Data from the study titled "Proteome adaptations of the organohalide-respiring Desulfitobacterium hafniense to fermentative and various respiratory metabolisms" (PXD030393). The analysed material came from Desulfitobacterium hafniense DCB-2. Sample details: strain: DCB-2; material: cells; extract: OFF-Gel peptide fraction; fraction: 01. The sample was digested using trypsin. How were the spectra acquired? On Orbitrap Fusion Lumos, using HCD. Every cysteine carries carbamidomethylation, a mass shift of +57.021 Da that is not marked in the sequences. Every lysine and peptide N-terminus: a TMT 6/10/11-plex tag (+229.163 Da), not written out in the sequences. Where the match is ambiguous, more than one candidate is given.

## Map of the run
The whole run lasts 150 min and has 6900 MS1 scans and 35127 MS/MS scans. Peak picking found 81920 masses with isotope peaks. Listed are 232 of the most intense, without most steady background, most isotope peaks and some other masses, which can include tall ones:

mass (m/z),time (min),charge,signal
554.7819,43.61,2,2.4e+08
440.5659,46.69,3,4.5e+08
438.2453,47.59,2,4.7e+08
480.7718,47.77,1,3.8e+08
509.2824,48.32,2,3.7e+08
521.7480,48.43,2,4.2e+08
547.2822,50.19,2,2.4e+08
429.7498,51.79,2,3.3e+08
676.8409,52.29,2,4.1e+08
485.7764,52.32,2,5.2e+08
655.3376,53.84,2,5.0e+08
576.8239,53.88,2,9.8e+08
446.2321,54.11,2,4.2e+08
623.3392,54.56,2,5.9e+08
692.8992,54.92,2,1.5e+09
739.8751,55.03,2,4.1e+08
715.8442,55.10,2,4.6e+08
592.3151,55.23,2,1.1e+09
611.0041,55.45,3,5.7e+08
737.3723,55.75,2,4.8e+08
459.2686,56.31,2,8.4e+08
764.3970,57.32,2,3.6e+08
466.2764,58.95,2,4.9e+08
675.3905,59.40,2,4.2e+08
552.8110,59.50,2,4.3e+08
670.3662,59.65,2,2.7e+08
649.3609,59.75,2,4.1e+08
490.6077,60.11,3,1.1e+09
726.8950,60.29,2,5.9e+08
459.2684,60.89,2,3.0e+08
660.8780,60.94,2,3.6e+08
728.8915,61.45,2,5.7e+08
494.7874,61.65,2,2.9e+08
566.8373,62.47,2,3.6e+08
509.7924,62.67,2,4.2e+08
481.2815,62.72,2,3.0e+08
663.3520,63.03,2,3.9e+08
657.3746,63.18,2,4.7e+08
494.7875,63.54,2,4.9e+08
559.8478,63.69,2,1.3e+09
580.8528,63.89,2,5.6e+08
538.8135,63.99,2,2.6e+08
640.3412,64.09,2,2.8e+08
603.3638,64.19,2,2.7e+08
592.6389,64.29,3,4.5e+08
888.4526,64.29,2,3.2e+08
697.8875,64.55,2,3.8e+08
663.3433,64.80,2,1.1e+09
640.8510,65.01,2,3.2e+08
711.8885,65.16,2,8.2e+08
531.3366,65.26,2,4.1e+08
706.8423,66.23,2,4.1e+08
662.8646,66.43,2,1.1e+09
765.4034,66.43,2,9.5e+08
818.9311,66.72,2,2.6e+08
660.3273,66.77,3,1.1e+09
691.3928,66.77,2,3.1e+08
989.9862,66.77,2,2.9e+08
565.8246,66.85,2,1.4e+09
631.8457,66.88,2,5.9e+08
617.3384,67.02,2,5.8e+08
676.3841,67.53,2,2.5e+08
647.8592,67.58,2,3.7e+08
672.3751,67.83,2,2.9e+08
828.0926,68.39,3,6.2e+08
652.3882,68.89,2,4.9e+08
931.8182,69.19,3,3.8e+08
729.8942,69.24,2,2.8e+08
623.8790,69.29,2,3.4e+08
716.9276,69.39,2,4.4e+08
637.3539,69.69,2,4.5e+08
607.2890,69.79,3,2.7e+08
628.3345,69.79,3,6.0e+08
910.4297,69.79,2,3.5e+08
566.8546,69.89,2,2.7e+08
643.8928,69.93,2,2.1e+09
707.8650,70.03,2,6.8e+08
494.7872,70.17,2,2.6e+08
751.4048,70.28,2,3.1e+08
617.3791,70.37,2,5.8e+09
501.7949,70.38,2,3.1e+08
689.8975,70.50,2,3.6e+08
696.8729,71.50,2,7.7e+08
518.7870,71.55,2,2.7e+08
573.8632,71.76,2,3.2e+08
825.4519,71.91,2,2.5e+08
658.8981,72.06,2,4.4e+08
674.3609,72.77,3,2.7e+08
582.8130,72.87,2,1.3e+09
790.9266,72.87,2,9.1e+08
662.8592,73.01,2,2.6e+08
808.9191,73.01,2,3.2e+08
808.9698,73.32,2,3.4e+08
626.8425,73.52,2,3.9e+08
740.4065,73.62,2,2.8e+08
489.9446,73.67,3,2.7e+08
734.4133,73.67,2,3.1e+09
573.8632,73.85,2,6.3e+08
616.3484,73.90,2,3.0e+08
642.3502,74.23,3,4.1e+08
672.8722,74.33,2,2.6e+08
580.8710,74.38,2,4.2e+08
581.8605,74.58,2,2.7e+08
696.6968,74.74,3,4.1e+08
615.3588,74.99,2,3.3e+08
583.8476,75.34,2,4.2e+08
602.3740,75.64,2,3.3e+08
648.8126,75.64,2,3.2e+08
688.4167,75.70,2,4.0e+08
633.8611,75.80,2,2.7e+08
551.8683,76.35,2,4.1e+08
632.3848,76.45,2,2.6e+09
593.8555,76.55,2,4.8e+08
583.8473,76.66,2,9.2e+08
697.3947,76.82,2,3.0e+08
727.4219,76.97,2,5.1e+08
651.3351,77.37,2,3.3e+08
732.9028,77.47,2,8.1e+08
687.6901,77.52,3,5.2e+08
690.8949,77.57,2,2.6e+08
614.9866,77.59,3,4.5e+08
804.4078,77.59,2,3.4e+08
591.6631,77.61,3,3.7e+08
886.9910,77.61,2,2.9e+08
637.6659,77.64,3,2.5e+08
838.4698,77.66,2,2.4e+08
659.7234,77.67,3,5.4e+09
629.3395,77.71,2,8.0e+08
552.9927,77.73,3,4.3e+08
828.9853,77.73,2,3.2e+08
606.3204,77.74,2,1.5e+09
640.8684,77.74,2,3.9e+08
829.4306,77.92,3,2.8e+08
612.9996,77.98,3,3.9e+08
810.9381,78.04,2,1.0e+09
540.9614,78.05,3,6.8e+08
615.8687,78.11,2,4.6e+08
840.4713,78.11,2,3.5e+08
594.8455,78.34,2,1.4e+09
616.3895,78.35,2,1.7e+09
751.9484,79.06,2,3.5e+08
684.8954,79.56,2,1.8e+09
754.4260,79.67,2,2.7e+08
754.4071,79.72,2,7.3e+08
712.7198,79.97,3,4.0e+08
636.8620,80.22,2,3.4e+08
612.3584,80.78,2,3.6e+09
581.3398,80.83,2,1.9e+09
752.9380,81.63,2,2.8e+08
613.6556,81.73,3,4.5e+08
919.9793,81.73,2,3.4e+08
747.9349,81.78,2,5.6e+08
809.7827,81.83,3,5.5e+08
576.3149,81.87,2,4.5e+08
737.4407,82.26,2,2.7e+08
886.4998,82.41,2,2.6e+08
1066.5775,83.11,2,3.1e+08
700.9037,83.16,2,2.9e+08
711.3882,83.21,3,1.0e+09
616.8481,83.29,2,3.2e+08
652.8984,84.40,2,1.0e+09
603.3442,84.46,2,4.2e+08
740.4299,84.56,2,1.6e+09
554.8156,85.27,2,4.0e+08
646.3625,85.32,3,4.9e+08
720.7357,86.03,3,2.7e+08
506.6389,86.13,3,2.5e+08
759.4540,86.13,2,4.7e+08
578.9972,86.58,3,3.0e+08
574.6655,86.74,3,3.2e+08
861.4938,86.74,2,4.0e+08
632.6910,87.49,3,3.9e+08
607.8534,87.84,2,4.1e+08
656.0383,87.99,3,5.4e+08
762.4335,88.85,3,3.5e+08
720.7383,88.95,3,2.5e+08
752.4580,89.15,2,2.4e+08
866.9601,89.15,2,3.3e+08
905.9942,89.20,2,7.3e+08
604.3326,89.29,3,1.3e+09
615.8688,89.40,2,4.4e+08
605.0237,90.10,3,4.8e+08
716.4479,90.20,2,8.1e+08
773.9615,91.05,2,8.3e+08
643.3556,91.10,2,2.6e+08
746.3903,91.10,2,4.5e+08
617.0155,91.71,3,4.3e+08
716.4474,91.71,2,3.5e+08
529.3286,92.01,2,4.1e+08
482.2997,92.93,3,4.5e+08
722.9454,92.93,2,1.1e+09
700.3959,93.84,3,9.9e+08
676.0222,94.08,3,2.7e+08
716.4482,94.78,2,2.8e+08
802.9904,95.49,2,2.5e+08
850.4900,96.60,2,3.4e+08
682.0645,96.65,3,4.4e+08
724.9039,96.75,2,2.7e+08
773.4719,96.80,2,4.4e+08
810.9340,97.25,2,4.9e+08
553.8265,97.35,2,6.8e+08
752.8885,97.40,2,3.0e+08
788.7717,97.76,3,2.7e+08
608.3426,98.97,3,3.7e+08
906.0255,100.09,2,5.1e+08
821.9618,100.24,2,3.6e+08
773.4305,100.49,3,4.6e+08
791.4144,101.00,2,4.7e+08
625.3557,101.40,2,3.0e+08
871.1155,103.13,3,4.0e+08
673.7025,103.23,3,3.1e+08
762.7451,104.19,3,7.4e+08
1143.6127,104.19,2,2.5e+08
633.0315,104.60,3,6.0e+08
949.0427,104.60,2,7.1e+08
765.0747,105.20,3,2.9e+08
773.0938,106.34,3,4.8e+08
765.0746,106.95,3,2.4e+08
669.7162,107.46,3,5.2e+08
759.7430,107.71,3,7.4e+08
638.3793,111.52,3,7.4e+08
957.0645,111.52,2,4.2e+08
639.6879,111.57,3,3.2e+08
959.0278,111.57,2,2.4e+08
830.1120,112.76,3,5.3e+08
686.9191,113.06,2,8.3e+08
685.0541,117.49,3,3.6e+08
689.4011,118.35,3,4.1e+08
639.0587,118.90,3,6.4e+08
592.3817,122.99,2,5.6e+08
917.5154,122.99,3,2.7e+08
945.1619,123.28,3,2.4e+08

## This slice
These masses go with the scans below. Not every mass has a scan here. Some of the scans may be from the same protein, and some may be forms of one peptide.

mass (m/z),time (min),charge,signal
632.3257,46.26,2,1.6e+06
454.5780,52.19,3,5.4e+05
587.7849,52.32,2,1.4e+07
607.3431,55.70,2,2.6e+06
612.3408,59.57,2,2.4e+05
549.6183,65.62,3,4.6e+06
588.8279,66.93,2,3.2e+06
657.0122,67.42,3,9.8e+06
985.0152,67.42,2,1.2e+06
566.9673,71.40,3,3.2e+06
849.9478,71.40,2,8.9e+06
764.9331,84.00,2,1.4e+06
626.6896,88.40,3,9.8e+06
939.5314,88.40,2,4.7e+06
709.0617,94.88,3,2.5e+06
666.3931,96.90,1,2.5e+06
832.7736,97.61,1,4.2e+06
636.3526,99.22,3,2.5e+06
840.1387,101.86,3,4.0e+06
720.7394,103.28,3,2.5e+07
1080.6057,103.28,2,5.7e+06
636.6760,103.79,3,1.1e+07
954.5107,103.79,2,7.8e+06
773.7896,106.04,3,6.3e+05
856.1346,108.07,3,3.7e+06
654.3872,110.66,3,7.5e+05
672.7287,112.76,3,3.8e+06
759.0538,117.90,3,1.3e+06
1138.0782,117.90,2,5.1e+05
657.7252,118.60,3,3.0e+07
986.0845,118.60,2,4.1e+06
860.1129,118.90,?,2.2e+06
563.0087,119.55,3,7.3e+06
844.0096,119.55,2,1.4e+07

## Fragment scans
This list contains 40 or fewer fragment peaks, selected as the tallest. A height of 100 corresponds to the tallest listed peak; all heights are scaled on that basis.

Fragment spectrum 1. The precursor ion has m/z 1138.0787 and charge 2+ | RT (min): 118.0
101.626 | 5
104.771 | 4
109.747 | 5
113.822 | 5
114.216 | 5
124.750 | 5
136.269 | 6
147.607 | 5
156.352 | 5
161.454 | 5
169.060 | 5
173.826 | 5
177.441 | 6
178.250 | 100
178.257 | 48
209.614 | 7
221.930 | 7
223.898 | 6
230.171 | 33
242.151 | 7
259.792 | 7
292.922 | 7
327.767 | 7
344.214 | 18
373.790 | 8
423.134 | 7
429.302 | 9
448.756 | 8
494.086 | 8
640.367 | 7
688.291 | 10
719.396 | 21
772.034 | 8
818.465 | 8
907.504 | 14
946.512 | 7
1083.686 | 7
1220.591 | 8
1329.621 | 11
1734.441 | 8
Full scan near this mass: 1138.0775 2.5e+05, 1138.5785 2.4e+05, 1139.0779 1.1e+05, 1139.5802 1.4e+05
Ions assigned: tag ion = 230.171, b4 = 719.396, b1 = 344.214, y8 = 907.504, y11 = 1329.621, a2 = 429.302, b5 = 818.465
What it could be: {"NLFDVQCFDLQAVASYR": 0.90}

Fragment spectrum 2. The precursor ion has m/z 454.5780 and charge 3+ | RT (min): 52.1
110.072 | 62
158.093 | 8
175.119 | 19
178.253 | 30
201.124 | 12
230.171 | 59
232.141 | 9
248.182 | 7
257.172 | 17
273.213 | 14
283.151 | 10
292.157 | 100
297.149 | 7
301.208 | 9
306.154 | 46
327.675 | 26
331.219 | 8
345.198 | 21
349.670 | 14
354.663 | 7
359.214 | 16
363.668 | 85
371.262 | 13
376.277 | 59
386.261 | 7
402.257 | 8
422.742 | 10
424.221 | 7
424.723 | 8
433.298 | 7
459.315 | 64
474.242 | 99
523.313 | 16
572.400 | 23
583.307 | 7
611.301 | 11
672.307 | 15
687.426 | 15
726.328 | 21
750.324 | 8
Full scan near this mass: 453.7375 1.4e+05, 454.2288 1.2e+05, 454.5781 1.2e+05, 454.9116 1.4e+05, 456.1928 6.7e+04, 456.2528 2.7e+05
Ions assigned: b2 = 474.242, b4(2+) = 363.668, y2-CH4SO = 459.315, imm H = 110.072, y1 = 376.277, tag ion = 230.171, b3(2+) = 306.154, y3-CH4SO = 572.400, b4 = 726.328, b1 = 359.214, y2 = 523.313, y4-CH4SO = 687.426, b3 = 611.301, a1 = 331.219, b3-H2O(2+) = 297.149, a3 = 583.307, b4-H2O(2+) = 354.663
What it could be: {"EDHDLM[Oxidation]K": 0.99}

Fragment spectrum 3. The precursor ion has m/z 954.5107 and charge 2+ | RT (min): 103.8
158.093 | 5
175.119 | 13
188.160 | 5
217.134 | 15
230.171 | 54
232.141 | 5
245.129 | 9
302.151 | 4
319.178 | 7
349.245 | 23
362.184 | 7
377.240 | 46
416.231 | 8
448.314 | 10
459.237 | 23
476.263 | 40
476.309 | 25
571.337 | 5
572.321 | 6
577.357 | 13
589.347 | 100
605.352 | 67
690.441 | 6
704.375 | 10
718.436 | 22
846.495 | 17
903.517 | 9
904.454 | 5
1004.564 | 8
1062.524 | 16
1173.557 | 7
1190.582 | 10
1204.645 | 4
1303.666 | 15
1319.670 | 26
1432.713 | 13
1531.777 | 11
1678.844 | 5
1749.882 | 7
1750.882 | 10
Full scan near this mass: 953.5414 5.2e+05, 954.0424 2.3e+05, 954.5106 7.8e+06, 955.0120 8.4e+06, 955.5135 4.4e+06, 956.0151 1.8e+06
Ions assigned: y5 = 589.347, b3 = 605.352, tag ion = 230.171, b1 = 377.240, y4 = 476.263, b10 = 1319.670, b2 = 476.309, y4-NH3 = 459.237, a1 = 349.245, b4 = 718.436, b5 = 846.495, y10 = 1062.524, y12 = 1303.666, internal-PF-CO = 217.134, y1 = 175.119, a3 = 577.357, y13 = 1432.713, y14 = 1531.777, y11 = 1190.582, a2 = 448.314, y6 = 704.375, b6 = 903.517, internal-PF = 245.129, b7 = 1004.564, y11-NH3 = 1173.557, y3-NH3 = 362.184, a4 = 690.441, y5-NH3 = 572.321, y2 = 232.141, y8 = 904.454, y1-NH3 = 158.093, b9 = 1204.645, internal-PFG = 302.151
What it could be: {"FVEIQGTAEDIPFGR": 0.99}

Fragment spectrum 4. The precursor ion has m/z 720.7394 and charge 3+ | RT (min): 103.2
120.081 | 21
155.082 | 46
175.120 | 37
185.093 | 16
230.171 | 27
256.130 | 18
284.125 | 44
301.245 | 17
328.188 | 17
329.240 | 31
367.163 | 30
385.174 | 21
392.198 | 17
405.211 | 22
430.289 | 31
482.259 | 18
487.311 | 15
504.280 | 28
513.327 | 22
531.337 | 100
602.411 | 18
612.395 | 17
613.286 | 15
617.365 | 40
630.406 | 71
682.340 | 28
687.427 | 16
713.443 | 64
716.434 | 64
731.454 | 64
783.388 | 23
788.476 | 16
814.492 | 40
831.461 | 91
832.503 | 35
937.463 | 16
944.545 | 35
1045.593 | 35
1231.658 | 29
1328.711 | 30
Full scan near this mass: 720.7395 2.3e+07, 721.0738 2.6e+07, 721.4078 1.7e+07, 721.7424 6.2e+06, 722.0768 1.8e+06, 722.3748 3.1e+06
Ions assigned: b3 = 531.337, y7 = 831.461, b4 = 630.406, b5 = 731.454, b5-H2O = 713.443, y6 = 716.434, internal-PG = 155.082, internal-PGE = 284.125, y5 = 617.365, b6-H2O = 814.492, y1 = 175.120, y9 = 1045.593, b6 = 832.503, y8 = 944.545, b1 = 329.240, b2 = 430.289, y12 = 1328.711, y11 = 1231.658, y4 = 504.280, tag ion = 230.171, b3-H2O = 513.327, y3 = 405.211, internal-TPGE = 385.174, internal-TPG = 256.130, a4 = 602.411, internal-IDV = 328.188, a1 = 301.245, b4-H2O = 612.395, internal-PGETID = 613.286
What it could be: {"VTTVTTPGETIDVLVTER": 0.99}

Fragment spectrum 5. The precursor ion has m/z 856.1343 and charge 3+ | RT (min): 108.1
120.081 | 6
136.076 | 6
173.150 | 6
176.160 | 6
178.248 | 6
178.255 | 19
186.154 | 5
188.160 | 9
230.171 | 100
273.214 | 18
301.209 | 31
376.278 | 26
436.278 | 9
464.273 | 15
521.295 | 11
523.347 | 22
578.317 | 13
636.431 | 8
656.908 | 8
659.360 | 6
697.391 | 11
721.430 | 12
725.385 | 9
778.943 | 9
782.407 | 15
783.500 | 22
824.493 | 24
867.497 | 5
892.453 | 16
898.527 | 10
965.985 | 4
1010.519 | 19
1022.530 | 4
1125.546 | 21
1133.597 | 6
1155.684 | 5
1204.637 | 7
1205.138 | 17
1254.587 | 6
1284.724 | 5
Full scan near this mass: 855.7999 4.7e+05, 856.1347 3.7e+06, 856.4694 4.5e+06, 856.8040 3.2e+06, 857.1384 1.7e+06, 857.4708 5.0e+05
Ions assigned: no ion series assigned
What it could be: no peptide assigned

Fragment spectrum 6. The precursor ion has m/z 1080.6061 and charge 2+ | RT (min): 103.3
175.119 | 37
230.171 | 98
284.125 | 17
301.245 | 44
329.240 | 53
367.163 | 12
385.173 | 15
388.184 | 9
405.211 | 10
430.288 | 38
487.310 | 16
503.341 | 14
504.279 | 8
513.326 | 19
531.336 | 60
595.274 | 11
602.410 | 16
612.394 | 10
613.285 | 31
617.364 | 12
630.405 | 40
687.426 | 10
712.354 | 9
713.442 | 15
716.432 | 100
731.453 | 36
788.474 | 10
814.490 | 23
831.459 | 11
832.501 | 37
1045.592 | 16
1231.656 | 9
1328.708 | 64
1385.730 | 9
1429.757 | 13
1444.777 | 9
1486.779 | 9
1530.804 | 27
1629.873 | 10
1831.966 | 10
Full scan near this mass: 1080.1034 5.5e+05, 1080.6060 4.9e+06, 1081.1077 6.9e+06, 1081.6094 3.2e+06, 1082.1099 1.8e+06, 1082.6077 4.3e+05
The same neutral mass as scan 4, at another charge and at about the same time. The peaks in common include scan 4's y3, y4, y5, y6, y7, y9, y11 and y12.
Ions assigned: y6 = 716.432, tag ion = 230.171, y12 = 1328.708, b3 = 531.336, b1 = 329.240, a1 = 301.245, b4 = 630.405, b2 = 430.288, y1 = 175.119, b6 = 832.501, b5 = 731.453, internal-PGETID = 613.285, y14 = 1530.804, b6-H2O = 814.490, b3-H2O = 513.326, internal-PGE = 284.125, a4 = 602.410, y9 = 1045.592, b5-H2O = 713.442, internal-TPGE = 385.173, a3 = 503.341, y13 = 1429.757, y5 = 617.364, y7 = 831.459, y3 = 405.211, y15 = 1629.873, b4-H2O = 612.394, y17 = 1831.966, y3-NH3 = 388.184, y11 = 1231.656, b12 = 1444.777, y4 = 504.279
What it could be: {"VTTVTTPGETIDVLVTER": 0.99}

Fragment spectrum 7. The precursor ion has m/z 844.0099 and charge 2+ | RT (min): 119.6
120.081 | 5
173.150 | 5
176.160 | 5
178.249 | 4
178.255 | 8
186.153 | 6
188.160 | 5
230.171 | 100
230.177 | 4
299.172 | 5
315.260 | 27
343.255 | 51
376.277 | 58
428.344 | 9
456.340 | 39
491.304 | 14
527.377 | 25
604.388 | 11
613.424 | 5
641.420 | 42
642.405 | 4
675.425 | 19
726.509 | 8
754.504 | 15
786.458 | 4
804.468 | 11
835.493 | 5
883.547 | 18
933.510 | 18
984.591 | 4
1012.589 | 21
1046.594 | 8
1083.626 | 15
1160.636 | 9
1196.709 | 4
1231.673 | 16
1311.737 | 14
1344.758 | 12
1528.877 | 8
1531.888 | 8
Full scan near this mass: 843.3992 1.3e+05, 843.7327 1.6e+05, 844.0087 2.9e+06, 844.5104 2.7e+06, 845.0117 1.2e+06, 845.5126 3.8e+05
Ions assigned: tag ion = 230.171, y1 = 376.277, b1 = 343.255, b4 = 641.420, b2 = 456.340, a1 = 315.260, b3 = 527.377, b7 = 1012.589, y4 = 675.425, y6 = 933.510, b6 = 883.547, y9 = 1231.673, b5 = 754.504, b8 = 1083.626, y2 = 491.304, b10 = 1311.737, y10 = 1344.758, y3 = 604.388, y5 = 804.468, y8 = 1160.636, a2 = 428.344, a5 = 726.509, y7 = 1046.594, internal-LAN = 299.172, precursor-NH3(2+) = 835.493, a4 = 613.424, b9 = 1196.709, y5-H2O = 786.458, a7 = 984.591
What it could be: {"LLANIEEALDK": 0.99}

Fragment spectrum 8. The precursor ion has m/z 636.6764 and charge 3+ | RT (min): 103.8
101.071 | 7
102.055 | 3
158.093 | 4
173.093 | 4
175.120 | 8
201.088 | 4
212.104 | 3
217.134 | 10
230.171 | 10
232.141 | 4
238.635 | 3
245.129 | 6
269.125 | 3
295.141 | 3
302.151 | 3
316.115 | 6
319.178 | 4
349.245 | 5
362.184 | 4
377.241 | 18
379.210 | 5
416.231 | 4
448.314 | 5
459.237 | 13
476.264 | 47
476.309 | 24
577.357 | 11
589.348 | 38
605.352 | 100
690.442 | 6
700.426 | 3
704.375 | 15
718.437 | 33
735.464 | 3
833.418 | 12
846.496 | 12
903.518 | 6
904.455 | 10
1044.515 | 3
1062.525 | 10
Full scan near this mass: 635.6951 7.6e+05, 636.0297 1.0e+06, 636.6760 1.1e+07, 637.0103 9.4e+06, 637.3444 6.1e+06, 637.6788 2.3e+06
The same neutral mass as scan 3, at another charge and at about the same time. Recurring here: scan 3's b6, y1, y2, y4, y5, y6, y8 and y10.
Ions assigned: b3 = 605.352, y4 = 476.264, y5 = 589.348, b4 = 718.437, b2 = 476.309, b1 = 377.241, y6 = 704.375, y4-NH3 = 459.237, y7 = 833.418, b5 = 846.496, a3 = 577.357, tag ion = 230.171, y10 = 1062.525, y8 = 904.455, internal-PF-CO = 217.134, y1 = 175.120, imm Q = 101.071, b6 = 903.518, internal-PF = 245.129, a4 = 690.442, internal-AED = 316.115, a1 = 349.245, y3 = 379.210, a2 = 448.314, internal-TA = 173.093, y3-NH3 = 362.184, y2 = 232.141, internal-AE = 201.088, y1-NH3 = 158.093, imm E = 102.055, y10-H2O = 1044.515, b4-H2O = 700.426, y4(2+) = 238.635, internal-PFG = 302.151
What it could be: {"FVEIQGTAEDIPFGR": 0.99}

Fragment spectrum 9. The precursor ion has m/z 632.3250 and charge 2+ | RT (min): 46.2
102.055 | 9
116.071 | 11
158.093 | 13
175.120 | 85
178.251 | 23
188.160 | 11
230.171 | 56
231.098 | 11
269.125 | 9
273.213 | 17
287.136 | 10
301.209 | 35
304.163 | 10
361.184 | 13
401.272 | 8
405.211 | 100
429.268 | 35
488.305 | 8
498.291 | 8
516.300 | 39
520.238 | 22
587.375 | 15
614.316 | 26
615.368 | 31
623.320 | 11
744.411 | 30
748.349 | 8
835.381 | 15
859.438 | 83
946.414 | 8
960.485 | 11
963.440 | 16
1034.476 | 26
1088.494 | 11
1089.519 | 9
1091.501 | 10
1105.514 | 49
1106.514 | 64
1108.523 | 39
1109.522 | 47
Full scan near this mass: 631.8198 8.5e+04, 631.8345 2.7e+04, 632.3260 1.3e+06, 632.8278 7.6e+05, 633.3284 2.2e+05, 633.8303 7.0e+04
Ions assigned: y3 = 405.211, y1 = 175.120, b6 = 859.438, tag ion = 230.171, b3 = 516.300, b2 = 429.268, b1 = 301.209, b4 = 615.368, b5 = 744.411, y4 = 520.238, a1 = 273.213, y8 = 963.440, y7 = 835.381, a4 = 587.375, y1-NH3 = 158.093, b7 = 960.485, internal-TE = 231.098, precursor-H2O(2+) = 623.320, y2 = 304.163, y2-NH3 = 287.136, imm E = 102.055, a3 = 488.305, b3-H2O = 498.291, y6 = 748.349, y8-NH3 = 946.414, a2 = 401.272
What it could be: {"AQSVEDTER": 0.99}

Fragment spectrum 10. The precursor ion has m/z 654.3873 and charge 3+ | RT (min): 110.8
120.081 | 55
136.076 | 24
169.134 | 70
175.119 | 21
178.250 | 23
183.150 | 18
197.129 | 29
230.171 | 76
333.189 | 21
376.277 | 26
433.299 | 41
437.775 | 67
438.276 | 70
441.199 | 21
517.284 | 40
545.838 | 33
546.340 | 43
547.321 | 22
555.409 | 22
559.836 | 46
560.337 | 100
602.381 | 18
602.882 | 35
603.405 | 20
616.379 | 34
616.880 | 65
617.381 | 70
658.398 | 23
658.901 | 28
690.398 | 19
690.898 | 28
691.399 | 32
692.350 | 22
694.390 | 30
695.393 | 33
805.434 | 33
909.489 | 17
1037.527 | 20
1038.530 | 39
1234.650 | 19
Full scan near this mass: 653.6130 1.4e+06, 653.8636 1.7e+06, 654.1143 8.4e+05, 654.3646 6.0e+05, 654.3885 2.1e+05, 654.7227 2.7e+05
Ions assigned: tag ion = 230.171, y2 = 433.299, b5 = 805.434, y1 = 376.277, b4 = 692.350, y4 = 603.405
What it could be: {"SM[Oxidation]DLLLETPLGIGK": 0.90}

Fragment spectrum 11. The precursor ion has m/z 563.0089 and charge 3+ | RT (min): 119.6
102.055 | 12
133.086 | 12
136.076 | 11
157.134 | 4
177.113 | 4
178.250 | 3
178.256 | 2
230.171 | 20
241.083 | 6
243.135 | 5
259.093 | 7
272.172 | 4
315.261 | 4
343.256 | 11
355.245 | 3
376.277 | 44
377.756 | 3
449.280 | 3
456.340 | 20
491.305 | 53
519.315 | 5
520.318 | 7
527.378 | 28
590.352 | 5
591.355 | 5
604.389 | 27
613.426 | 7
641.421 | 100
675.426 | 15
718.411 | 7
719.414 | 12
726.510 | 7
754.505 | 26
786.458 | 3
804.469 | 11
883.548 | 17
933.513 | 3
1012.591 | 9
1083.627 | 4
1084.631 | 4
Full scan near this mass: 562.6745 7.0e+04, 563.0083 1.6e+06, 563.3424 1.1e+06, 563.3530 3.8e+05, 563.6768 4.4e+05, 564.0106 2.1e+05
The same neutral mass as scan 7, in a different charge state and at about the same time. Shared peaks include that scan's b7, b8, y1, y2, y3, y4, y5 and y6.
Ions assigned: b4 = 641.421, y2 = 491.305, y1 = 376.277, b3 = 527.378, y3 = 604.389, b5 = 754.505, tag ion = 230.171, b2 = 456.340, b6 = 883.548, y4 = 675.426, imm E = 102.055, y5 = 804.469, b1 = 343.256, b7 = 1012.591, a4 = 613.426, a5 = 726.510, internal-EE = 259.093, internal-EE-H2O = 241.083, internal-IE = 243.135, b8+i = 1084.631, b8 = 1083.627, a1 = 315.261, y5-H2O = 786.458, y6 = 933.513
What it could be: {"LLANIEEALDK": 0.99}

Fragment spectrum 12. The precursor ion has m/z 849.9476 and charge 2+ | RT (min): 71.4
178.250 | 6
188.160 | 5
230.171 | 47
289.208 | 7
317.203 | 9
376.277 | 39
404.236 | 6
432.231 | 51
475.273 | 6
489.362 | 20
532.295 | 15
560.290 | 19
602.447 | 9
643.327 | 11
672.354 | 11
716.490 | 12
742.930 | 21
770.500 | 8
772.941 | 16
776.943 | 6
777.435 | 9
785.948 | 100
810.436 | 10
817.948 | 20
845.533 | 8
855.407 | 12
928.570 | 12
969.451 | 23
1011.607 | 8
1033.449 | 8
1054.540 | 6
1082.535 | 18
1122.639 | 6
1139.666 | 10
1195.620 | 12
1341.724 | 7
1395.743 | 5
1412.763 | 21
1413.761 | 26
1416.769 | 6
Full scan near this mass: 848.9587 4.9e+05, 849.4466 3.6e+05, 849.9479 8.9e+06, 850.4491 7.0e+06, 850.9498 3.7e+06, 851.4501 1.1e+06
Ions assigned: b2 = 432.231, tag ion = 230.171, y1 = 376.277, precursor-CH4SO(2+) = 817.948, y2 = 489.362, b3 = 560.290, a3 = 532.295, y6-CH4SO = 928.570, y4 = 716.490, b4-CH4SO = 643.327, b1 = 317.203, y3 = 602.447, y5 = 845.533, b7-CH4SO = 1033.449, a1 = 289.208, a2 = 404.236
What it could be: {"SDQM[Oxidation]M[Oxidation]ENLLK": 0.99}

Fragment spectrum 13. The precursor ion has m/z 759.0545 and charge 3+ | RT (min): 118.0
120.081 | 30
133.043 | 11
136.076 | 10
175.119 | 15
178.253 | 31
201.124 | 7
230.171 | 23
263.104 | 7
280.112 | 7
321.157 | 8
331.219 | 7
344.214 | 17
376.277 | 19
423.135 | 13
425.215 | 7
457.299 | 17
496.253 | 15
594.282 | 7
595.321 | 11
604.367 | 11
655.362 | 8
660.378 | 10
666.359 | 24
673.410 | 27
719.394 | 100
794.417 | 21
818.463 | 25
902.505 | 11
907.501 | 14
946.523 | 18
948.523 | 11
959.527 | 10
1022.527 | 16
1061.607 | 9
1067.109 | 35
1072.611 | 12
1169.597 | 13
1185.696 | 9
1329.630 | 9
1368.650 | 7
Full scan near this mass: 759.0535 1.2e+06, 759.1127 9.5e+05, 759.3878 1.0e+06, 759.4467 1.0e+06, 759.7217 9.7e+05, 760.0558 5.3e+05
The same neutral mass as scan 1, at another charge and at about the same time. Recurring here: that scan's b1, b4, b5, y8 and y11.
Ions assigned: b4 = 719.394, imm F = 120.081, b5 = 818.463, y6 = 666.359, tag ion = 230.171, y7 = 794.417, b6 = 946.523, b2 = 457.299, b1 = 344.214, y9 = 1022.527, y4 = 496.253, y1 = 175.119, y8 = 907.501, y10 = 1169.597, internal-CFD = 423.135, imm C(cam) = 133.043, b3 = 604.367, y5 = 595.321, imm Y = 136.076, y11 = 1329.630, y2-NH3 = 321.157, y3 = 425.215, b9 = 1368.650, internal-FD = 263.104
What it could be: {"NLFDVQCFDLQAVASYR": 0.99}

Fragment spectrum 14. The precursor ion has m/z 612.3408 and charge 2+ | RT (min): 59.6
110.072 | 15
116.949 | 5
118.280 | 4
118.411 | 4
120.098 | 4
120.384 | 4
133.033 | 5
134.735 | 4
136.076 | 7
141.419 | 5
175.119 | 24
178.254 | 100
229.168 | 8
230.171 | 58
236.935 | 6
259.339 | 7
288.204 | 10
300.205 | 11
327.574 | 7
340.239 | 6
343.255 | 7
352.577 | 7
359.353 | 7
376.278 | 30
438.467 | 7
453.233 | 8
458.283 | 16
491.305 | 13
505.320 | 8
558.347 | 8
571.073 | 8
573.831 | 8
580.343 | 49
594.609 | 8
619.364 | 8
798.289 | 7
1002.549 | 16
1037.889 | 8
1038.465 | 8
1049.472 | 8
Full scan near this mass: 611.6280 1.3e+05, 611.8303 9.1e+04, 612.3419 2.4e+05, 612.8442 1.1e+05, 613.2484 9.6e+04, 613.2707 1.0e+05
Ions assigned: tag ion = 230.171, precursor-CH4SO(2+) = 580.343, y1 = 376.278, b2 = 458.283, y2 = 491.305, y4 = 619.364, b1 = 343.255
What it could be: {"IDM[Oxidation]GADK": 0.85}

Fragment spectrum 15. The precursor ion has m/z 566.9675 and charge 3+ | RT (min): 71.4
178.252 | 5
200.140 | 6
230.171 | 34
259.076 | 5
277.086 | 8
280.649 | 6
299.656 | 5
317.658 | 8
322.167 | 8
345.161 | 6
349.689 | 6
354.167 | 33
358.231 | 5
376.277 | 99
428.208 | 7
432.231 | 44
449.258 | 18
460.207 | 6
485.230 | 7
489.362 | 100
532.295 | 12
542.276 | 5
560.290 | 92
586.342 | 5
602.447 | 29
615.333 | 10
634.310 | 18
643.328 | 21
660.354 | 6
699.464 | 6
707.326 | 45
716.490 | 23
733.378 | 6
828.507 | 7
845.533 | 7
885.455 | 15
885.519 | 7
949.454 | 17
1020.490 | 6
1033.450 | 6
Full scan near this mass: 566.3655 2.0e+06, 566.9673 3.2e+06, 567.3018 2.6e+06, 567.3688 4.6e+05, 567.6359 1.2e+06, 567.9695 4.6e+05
The same neutral mass as scan 12, at another charge and at about the same time. Shared peaks include that scan's b2, b3, y1, y2, y3, y4 and y5.
Ions assigned: y2 = 489.362, y1 = 376.277, b3 = 560.290, b4 = 707.326, b2 = 432.231, tag ion = 230.171, y3 = 602.447, y4 = 716.490, b4-CH4SO = 643.328, a3 = 532.295, internal-M[Oxidation]E = 277.086, y5-NH3 = 828.507, y5 = 845.533, b7-CH4SO = 1033.450, y4-NH3 = 699.464, b3-H2O = 542.276, internal-M[Oxidation]E-H2O = 259.076
What it could be: {"SDQM[Oxidation]M[Oxidation]ENLLK": 0.99}

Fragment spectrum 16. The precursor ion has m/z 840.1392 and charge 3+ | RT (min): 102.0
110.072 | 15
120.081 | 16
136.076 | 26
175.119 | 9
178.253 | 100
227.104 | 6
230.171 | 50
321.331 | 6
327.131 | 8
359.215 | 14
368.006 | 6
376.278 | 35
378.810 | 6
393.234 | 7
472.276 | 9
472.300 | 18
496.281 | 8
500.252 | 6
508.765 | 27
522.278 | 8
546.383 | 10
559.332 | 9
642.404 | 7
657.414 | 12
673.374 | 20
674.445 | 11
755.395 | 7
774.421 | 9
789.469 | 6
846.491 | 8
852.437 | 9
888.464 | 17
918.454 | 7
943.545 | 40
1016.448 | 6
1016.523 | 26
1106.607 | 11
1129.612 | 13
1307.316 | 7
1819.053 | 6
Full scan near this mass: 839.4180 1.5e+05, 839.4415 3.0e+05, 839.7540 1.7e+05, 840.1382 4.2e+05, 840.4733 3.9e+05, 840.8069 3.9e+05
Ions assigned: tag ion = 230.171, y7 = 943.545, y1 = 376.278, b7 = 1016.523, imm Y = 136.076, b4 = 673.374, b2 = 472.300, b6 = 888.464, b1 = 359.215, b8 = 1129.612, y4-NH3 = 657.414, y4 = 674.445, y8 = 1106.607, y3 = 546.383, y7(2+) = 472.276, b5 = 774.421, b3 = 559.332, y6 = 846.491, y5 = 789.469
What it could be: {"EISNTNQLLGIYPGDQGLK": 0.99}

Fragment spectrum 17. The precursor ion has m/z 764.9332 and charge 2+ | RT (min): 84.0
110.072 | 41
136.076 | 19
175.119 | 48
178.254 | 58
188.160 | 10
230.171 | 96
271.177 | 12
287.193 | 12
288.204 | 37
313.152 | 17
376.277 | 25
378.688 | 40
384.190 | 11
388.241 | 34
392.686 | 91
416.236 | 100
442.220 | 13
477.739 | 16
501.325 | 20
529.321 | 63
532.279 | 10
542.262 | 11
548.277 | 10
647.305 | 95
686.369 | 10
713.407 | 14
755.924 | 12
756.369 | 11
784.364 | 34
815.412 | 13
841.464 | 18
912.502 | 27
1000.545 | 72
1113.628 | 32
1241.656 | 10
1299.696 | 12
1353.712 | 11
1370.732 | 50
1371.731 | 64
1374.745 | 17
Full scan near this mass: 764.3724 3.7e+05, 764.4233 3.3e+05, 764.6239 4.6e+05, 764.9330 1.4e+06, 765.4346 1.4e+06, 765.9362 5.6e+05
Ions assigned: b2 = 416.236, tag ion = 230.171, y9 = 1000.545, b3 = 529.321, y1 = 175.119, y2 = 288.204, a2 = 388.241, y10 = 1113.628, b7 = 912.502, a3 = 501.325, b6 = 841.464, internal-PSQ = 313.152, b5 = 713.407, y2-NH3 = 271.177, precursor-H2O(2+) = 755.924, b1 = 287.193, internal-PSQA = 384.190, b10 = 1241.656
What it could be: {"GEIPSQALSEIR": 0.99}

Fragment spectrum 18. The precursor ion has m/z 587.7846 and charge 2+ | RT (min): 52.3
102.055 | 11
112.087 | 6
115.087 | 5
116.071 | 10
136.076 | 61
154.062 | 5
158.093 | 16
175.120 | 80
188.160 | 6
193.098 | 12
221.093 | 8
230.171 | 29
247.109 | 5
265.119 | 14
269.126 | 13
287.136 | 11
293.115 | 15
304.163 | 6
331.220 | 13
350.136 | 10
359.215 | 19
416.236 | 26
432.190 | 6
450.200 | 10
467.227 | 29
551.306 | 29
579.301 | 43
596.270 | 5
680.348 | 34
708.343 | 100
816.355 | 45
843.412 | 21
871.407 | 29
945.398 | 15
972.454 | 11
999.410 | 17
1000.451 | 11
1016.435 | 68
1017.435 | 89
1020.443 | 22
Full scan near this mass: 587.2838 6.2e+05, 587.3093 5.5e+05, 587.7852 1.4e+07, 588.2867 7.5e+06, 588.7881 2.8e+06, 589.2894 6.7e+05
Ions assigned: b4 = 708.343, y1 = 175.120, imm Y = 136.076, y6 = 816.355, b3 = 579.301, a4 = 680.348, tag ion = 230.171, y3 = 467.227, a3 = 551.306, b5 = 871.407, b2 = 416.236, a5 = 843.412, b1 = 359.215, y1-NH3 = 158.093, internal-YE = 293.115, internal-YE-CO = 265.119, a1 = 331.220, internal-GY-CO = 193.098, imm E = 102.055, b6 = 1000.451, y2-NH3 = 287.136, a6 = 972.454, y3-NH3 = 450.200, internal-GYE = 350.136, internal-GY = 221.093, y2 = 304.163, imm R-NH3 = 112.087, y4 = 596.270
What it could be: {"EGYEYER": 0.99}

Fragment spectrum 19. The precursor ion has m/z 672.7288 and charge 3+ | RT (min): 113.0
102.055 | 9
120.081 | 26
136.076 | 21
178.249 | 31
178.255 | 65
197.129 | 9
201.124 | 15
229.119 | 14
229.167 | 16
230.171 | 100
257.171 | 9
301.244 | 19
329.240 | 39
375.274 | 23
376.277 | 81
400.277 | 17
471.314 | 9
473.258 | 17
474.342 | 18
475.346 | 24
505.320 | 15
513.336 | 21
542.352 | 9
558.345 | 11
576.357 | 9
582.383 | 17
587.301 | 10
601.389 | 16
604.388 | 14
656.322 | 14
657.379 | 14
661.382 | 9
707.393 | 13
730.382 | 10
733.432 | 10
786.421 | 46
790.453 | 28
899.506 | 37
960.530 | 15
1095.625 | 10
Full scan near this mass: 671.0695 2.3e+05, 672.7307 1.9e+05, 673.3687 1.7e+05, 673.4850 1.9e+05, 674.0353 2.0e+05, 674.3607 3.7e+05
Ions assigned: tag ion = 230.171, y1 = 376.277, b5 = 786.421, b6 = 899.506, y5 = 790.453, y2 = 475.346, y3 = 604.388, b4 = 657.379, b8-H2O = 1095.625, y4 = 733.432, b2 = 471.314, b3 = 542.352, imm E = 102.055
What it could be: {"LQADELITLGEEVK": 0.99}

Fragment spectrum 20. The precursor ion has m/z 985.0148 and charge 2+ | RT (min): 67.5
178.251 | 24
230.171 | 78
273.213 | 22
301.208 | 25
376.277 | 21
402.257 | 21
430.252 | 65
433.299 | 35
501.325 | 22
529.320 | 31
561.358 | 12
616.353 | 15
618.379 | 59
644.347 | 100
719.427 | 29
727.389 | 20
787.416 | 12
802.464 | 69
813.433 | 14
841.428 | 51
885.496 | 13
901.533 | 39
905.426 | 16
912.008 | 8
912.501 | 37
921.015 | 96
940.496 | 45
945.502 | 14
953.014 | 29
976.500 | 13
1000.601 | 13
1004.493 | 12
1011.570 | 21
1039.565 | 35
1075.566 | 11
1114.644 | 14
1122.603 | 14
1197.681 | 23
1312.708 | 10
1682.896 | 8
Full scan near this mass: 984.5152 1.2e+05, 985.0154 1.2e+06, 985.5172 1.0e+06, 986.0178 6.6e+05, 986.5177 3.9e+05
Ions assigned: b4 = 644.347, tag ion = 230.171, y6-CH4SO = 802.464, b2 = 430.252, y4 = 618.379, b6-CH4SO = 841.428, b7-CH4SO = 940.496, y7-CH4SO = 901.533, y2 = 433.299, b8-CH4SO = 1039.565, b3 = 529.320, y5 = 719.427, precursor-CH4SO(2+) = 953.014, b1 = 301.208, a1 = 273.213, a3 = 501.325, a2 = 402.257, y1 = 376.277, b5-CH4SO = 727.389, b6 = 905.426, a4 = 616.353, y9-CH4SO = 1114.644, precursor-NH3(2+) = 976.500, y8-CH4SO = 1000.601, y3 = 561.358, b7 = 1004.493
What it could be: {"AEVDM[Oxidation]NVVM[Oxidation]TGQGK": 0.99}

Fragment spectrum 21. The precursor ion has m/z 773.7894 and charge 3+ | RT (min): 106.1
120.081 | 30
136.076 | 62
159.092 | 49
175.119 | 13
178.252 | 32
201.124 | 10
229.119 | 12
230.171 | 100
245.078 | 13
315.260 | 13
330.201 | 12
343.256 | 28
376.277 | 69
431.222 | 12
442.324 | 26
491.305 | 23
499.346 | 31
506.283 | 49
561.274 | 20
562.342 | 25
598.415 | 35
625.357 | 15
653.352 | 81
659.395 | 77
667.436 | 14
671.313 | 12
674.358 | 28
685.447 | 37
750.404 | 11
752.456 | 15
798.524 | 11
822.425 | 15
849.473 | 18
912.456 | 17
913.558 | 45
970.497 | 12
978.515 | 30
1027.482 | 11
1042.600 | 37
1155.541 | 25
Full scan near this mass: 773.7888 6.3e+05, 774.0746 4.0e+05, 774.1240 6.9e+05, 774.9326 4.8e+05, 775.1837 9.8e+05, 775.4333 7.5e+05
Ions assigned: tag ion = 230.171, y1 = 376.277, b4 = 674.358, b3 = 561.274, precursor-CH4SO(3+) = 752.456
What it could be: {"DSELPIM[Oxidation]AIEELKK": 0.60}
Further peaks fit a co-eluting peptide: FEFPVEWGADLQTEHER (3+), giving y1 = 175.119, b2 = 506.283, b3 = 653.352, y5 = 671.313, b4 = 750.404, b5 = 849.473, y7 = 912.456, b6 = 978.515, y8 = 1027.482, y10 = 1155.541

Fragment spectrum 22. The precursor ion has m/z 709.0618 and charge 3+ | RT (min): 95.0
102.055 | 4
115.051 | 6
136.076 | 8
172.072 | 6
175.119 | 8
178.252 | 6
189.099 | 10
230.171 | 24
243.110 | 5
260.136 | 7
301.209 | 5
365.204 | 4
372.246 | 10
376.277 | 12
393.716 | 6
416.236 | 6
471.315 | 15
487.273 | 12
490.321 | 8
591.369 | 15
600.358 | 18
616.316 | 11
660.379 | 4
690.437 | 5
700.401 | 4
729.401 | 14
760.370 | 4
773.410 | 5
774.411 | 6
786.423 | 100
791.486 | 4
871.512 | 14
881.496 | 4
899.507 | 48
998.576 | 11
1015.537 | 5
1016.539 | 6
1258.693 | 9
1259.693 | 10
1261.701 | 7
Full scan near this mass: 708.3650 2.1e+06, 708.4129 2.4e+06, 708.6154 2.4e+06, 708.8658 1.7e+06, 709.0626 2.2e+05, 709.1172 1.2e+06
Ions assigned: tag ion = 230.171, y1 = 376.277, imm Y = 136.076, imm E = 102.055, b4 = 660.379
What it could be: {"VTETPVLM[Oxidation]DYINQK": 0.45, "ADALYSGTRNGDWIK": 0.10}
More than one peptide fits the precursor and some of the fragments.

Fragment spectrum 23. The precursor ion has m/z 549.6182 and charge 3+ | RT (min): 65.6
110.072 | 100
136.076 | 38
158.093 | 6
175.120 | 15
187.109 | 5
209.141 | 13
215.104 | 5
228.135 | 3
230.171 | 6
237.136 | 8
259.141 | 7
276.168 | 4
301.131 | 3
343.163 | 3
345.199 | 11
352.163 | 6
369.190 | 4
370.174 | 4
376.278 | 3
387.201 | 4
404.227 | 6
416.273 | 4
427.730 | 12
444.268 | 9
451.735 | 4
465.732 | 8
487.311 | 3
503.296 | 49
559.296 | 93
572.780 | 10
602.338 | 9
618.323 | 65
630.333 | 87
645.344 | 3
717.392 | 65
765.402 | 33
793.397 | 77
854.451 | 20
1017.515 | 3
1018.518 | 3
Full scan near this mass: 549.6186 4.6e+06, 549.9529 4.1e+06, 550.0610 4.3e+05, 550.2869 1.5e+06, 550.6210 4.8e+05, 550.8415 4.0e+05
Ions assigned: imm H = 110.072, b3 = 559.296, b4 = 630.333, b5 = 793.397, y6 = 717.392, y5 = 618.323, y4 = 503.296, imm Y = 136.076, a5 = 765.402, y7 = 854.451, y1 = 175.120, internal-HV-CO = 209.141, y7(2+) = 427.730, b1 = 345.199, b8(2+) = 572.780, b2 = 444.268, a4 = 602.338, b6(2+) = 465.732, internal-HV = 237.136, y2-NH3 = 259.141, y1-NH3 = 158.093, tag ion = 230.171, internal-HVD = 352.163, y3 = 404.227, internal-VD = 215.104, internal-VD-CO = 187.109, a2 = 416.273, y3-NH3 = 387.201, y2 = 276.168, internal-YH = 301.131, y8+i = 1018.518, y8 = 1017.515, internal-VQ = 228.135, internal-DVQ = 343.163
What it could be: {"DVDAYHVDVQTR": 0.99}

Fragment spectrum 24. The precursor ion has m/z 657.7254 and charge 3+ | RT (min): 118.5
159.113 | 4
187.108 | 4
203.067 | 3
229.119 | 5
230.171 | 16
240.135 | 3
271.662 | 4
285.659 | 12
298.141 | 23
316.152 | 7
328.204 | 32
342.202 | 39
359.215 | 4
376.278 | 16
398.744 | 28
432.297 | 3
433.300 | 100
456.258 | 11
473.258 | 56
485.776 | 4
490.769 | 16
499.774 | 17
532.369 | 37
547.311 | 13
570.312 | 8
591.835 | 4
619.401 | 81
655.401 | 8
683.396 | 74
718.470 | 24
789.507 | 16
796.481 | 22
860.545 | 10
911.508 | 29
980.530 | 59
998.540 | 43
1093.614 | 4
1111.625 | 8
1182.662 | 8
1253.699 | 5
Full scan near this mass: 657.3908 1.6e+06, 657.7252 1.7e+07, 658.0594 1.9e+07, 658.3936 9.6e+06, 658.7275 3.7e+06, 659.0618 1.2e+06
Ions assigned: y2 = 433.300, y4 = 619.401, b4 = 683.396, b7-H2O = 980.530, b2 = 473.258, b7 = 998.540, internal-ILD = 342.202, y3 = 532.369, b6 = 911.508, y5 = 718.470, internal-LDS-H2O = 298.141, b5 = 796.481, y1 = 376.278, y6 = 789.507, tag ion = 230.171, y7 = 860.545, a4 = 655.401, b9 = 1182.662, b3 = 570.312, b8 = 1111.625, internal-LDS = 316.152, internal-LD = 229.119, b10 = 1253.699, b1 = 359.215, internal-VS-CO = 159.113, b8-H2O = 1093.614, internal-VS = 187.108, internal-DS = 203.067
What it could be: {"ENPILDSLAAVSVGK": 0.99}

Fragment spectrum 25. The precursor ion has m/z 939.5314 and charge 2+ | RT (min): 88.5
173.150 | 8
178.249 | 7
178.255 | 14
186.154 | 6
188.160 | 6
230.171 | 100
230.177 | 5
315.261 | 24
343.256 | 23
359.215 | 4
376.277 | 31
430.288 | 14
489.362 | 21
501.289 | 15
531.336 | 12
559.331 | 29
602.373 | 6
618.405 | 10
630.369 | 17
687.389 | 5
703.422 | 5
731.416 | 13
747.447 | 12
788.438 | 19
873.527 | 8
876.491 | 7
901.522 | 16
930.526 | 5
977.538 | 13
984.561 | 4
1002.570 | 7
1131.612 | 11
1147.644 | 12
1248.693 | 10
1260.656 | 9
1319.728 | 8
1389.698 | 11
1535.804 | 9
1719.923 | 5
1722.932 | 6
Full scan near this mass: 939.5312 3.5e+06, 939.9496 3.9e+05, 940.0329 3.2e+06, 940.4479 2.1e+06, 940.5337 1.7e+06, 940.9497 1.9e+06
Ions assigned: tag ion = 230.171, y1 = 376.277, b3 = 559.331, a1 = 315.261, b1 = 343.256, y2 = 489.362, b6 = 788.438, b4 = 630.369, b7 = 901.522, b2 = 430.288, y6 = 977.538, b5 = 731.416, y4 = 747.447, a3 = 531.336, y8 = 1147.644, b9 = 1131.612, b11 = 1389.698, y3 = 618.405, y9 = 1248.693, b10 = 1260.656, y12 = 1535.804, y10 = 1319.728, a7 = 873.527, y5 = 876.491, b8 = 1002.570, a4 = 602.373, precursor-H2O(2+) = 930.526, a5 = 703.422, b8-H2O = 984.561
What it could be: {"ISEATGLTEEELK": 0.99}

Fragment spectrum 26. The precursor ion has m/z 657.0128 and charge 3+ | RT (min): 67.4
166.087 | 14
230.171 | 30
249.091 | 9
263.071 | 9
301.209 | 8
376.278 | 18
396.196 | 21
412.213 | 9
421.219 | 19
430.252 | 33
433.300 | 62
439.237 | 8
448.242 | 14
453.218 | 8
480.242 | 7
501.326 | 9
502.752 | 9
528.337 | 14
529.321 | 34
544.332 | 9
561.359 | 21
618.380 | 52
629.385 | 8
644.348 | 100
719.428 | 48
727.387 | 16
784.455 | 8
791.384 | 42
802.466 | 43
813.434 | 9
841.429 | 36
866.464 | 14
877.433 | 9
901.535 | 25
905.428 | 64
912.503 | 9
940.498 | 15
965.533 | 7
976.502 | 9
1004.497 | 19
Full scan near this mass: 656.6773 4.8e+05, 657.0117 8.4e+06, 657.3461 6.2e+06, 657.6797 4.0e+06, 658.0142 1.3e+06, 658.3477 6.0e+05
The same neutral mass as scan 20, in a different charge state and at about the same time. The peaks in common include that scan's b4, b6, b7, y1, y2, y3, y4 and y5.
Ions assigned: b4 = 644.348, b6 = 905.428, y2 = 433.300, y4 = 618.380, y5 = 719.428, y6-CH4SO = 802.466, b5 = 791.384, b6-CH4SO = 841.429, b3 = 529.321, b2 = 430.252, tag ion = 230.171, y7-CH4SO = 901.535, y3 = 561.359, b7 = 1004.497, y1 = 376.278, b5-CH4SO = 727.387, b7-CH4SO = 940.498, y6 = 866.464, a6 = 877.433, y3-NH3 = 544.332, internal-DM[Oxidation] = 263.071, a7 = 976.502, internal-M[Oxidation]T = 249.091, a3 = 501.326, b1 = 301.209, y7 = 965.533
What it could be: {"AEVDM[Oxidation]NVVM[Oxidation]TGQGK": 0.99}

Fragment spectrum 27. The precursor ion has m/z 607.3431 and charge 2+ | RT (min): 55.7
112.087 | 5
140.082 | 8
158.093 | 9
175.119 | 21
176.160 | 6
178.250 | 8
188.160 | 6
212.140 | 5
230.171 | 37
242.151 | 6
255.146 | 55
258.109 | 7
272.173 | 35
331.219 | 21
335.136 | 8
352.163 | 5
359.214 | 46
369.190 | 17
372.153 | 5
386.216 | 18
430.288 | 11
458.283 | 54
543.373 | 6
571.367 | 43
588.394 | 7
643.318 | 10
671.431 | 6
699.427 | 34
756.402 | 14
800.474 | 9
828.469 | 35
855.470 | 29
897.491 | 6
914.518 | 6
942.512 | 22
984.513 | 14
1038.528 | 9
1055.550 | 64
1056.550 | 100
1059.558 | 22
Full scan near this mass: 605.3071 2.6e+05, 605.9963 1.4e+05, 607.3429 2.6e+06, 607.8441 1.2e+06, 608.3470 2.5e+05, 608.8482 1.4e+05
Ions assigned: y2-NH3 = 255.146, b2 = 458.283, b1 = 359.214, b3 = 571.367, tag ion = 230.171, b5 = 828.469, y2 = 272.173, b4 = 699.427, y7 = 855.470, b6 = 942.512, a1 = 331.219, y1 = 175.119, y3 = 386.216, y3-NH3 = 369.190, y6 = 756.402, a2 = 430.288, y5 = 643.318, a5 = 800.474, y1-NH3 = 158.093, internal-QE = 258.109, a3 = 543.373, a4 = 671.431, a6 = 914.518, internal-IQ = 242.151, internal-QEN = 372.153, imm R-NH3 = 112.087
What it could be: {"EVIQENPR": 0.99}

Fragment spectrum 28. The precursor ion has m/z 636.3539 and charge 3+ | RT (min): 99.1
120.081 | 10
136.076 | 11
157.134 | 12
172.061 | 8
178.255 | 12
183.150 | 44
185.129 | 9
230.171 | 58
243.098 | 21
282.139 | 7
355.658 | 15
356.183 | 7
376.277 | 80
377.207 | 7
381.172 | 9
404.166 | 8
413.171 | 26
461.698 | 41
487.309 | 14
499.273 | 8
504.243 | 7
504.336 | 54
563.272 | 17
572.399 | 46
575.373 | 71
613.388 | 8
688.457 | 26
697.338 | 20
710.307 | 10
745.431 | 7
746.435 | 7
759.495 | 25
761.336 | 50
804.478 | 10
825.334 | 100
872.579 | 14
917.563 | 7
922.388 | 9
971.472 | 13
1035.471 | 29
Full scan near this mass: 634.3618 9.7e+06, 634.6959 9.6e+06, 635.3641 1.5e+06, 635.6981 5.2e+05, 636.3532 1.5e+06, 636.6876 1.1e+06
Ions assigned: no ion series assigned
What it could be: unidentified

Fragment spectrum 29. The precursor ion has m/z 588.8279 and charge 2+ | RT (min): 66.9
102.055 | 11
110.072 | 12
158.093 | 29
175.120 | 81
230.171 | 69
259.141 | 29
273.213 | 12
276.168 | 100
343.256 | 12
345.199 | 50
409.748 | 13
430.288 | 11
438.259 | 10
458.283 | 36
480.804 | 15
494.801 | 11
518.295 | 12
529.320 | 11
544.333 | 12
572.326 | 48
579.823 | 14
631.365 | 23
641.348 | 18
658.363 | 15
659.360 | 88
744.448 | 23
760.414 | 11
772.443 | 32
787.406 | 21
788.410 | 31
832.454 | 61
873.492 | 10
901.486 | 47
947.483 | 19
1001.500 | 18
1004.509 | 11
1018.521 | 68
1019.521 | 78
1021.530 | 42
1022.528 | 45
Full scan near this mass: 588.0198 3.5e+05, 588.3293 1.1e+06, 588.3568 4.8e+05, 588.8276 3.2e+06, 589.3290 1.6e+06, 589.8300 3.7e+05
Ions assigned: y2 = 276.168, b4 = 659.360, y1 = 175.120, tag ion = 230.171, y7 = 832.454, b1 = 345.199, b3 = 572.326, b6 = 901.486, b2 = 458.283, b5 = 772.443, y2-NH3 = 259.141, y1-NH3 = 158.093, a5 = 744.448, a4 = 631.365, b4-H2O = 641.348, precursor-H2O(2+) = 579.823, a3 = 544.333, y4 = 518.295, imm E = 102.055, a2 = 430.288, a6 = 873.492
What it could be: {"DLNSLETR": 0.99}

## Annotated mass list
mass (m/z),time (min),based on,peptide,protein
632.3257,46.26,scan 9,AQSVEDTER,"Transcriptional regulator, CdaR (B8FUW6)"
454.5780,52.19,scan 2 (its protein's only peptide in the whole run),EDHDLM[Oxidation]K,Uncharacterized protein (B8FU79) (rests on one peptide)
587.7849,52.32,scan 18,EGYEYER,Adenylosuccinate lyase (B8G0I6)
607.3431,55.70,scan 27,EVIQENPR,Adenylosuccinate lyase (B8G0I6)
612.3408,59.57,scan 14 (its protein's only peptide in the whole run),IDM[Oxidation]GADK,DUF4428 domain-containing protein (B8FU46) (rests on one peptide)
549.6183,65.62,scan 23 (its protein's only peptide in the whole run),DVDAYHVDVQTR,Uncharacterized protein (B8FNV8) (rests on one peptide)
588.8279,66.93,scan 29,DLNSLETR,"Transcriptional regulator, CdaR (B8FUW6)"
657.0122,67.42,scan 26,AEVDM[Oxidation]NVVM[Oxidation]TGQGK,rph
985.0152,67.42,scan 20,AEVDM[Oxidation]NVVM[Oxidation]TGQGK,rph
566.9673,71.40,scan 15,SDQM[Oxidation]M[Oxidation]ENLLK,Adenylosuccinate lyase (B8G0I6)
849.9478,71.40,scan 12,SDQM[Oxidation]M[Oxidation]ENLLK,Adenylosuccinate lyase (B8G0I6)
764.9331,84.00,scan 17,GEIPSQALSEIR,Adenylosuccinate lyase (B8G0I6)
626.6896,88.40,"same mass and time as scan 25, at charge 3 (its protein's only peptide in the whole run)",ISEATGLTEEELK,Transposase (B8G097) (rests on one peptide)
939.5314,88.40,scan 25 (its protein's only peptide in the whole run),ISEATGLTEEELK,Transposase (B8G097) (rests on one peptide)
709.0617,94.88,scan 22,VTETPVLM[Oxidation]DYINQK (only a guess),"Serine-type D-Ala-D-Ala carboxypeptidase (B8FWD0), if the peptide is right"
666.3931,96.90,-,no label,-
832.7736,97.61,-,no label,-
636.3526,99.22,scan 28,no label,-
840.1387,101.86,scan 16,EISNTNQLLGIYPGDQGLK,Serine-type D-Ala-D-Ala carboxypeptidase (B8FWD0)
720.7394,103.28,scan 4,VTTVTTPGETIDVLVTER,Citrate lyase alpha chain (B8FTX1)
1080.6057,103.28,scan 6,VTTVTTPGETIDVLVTER,Citrate lyase alpha chain (B8FTX1)
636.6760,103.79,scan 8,FVEIQGTAEDIPFGR,rph
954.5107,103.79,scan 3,FVEIQGTAEDIPFGR,rph
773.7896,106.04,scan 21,DSELPIM[Oxidation]AIEELKK (uncertain),"Citrate lyase alpha chain (B8FTX1), if the peptide is right"
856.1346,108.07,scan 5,no label,-
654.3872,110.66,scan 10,SM[Oxidation]DLLLETPLGIGK,"Transcriptional regulator, CdaR (B8FUW6)"
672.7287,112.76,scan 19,LQADELITLGEEVK,Serine-type D-Ala-D-Ala carboxypeptidase (B8FWD0)
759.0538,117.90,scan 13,NLFDVQCFDLQAVASYR,Citrate lyase alpha chain (B8FTX1)
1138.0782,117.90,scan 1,NLFDVQCFDLQAVASYR,Citrate lyase alpha chain (B8FTX1)
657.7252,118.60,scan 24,ENPILDSLAAVSVGK,rph
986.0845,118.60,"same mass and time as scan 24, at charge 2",ENPILDSLAAVSVGK,rph
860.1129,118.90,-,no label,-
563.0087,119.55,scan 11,LLANIEEALDK,Citrate lyase alpha chain (B8FTX1)
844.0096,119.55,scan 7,LLANIEEALDK,Citrate lyase alpha chain (B8FTX1)

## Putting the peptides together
- Scans 1, 4, 6, 7, 11 and 13: 3 peptides of Citrate lyase alpha chain (Dhaf_4206, B8FTX1). These scans cover residues 53-63, 330-346 and 433-450 of its 518 residues. Scan 21 may belong here too.
- Scans 3, 8, 20, 24 and 26: 3 peptides of Ribonuclease PH (rph, B8FVJ2). These scans cover residues 153-167 and 184-212 of its 247 residues.
- Scans 9, 10 and 29: 3 peptides of Transcriptional regulator, CdaR (Dhaf_0545, B8FUW6). These scans cover residues 202-215, 272-280 and 522-529 of its 547 residues.
- Scans 12, 15, 17, 18 and 27: 4 peptides of Adenylosuccinate lyase (Dhaf_4928, B8G0I6). These scans cover residues 17-23, 39-50, 339-348 and 392-399 of its 433 residues.
- Scans 16 and 19: 2 peptides of Serine-type D-Ala-D-Ala carboxypeptidase (Dhaf_2716, B8FWD0). These scans cover residues 130-143 and 262-280 of its 352 residues. Scan 22 may belong here too.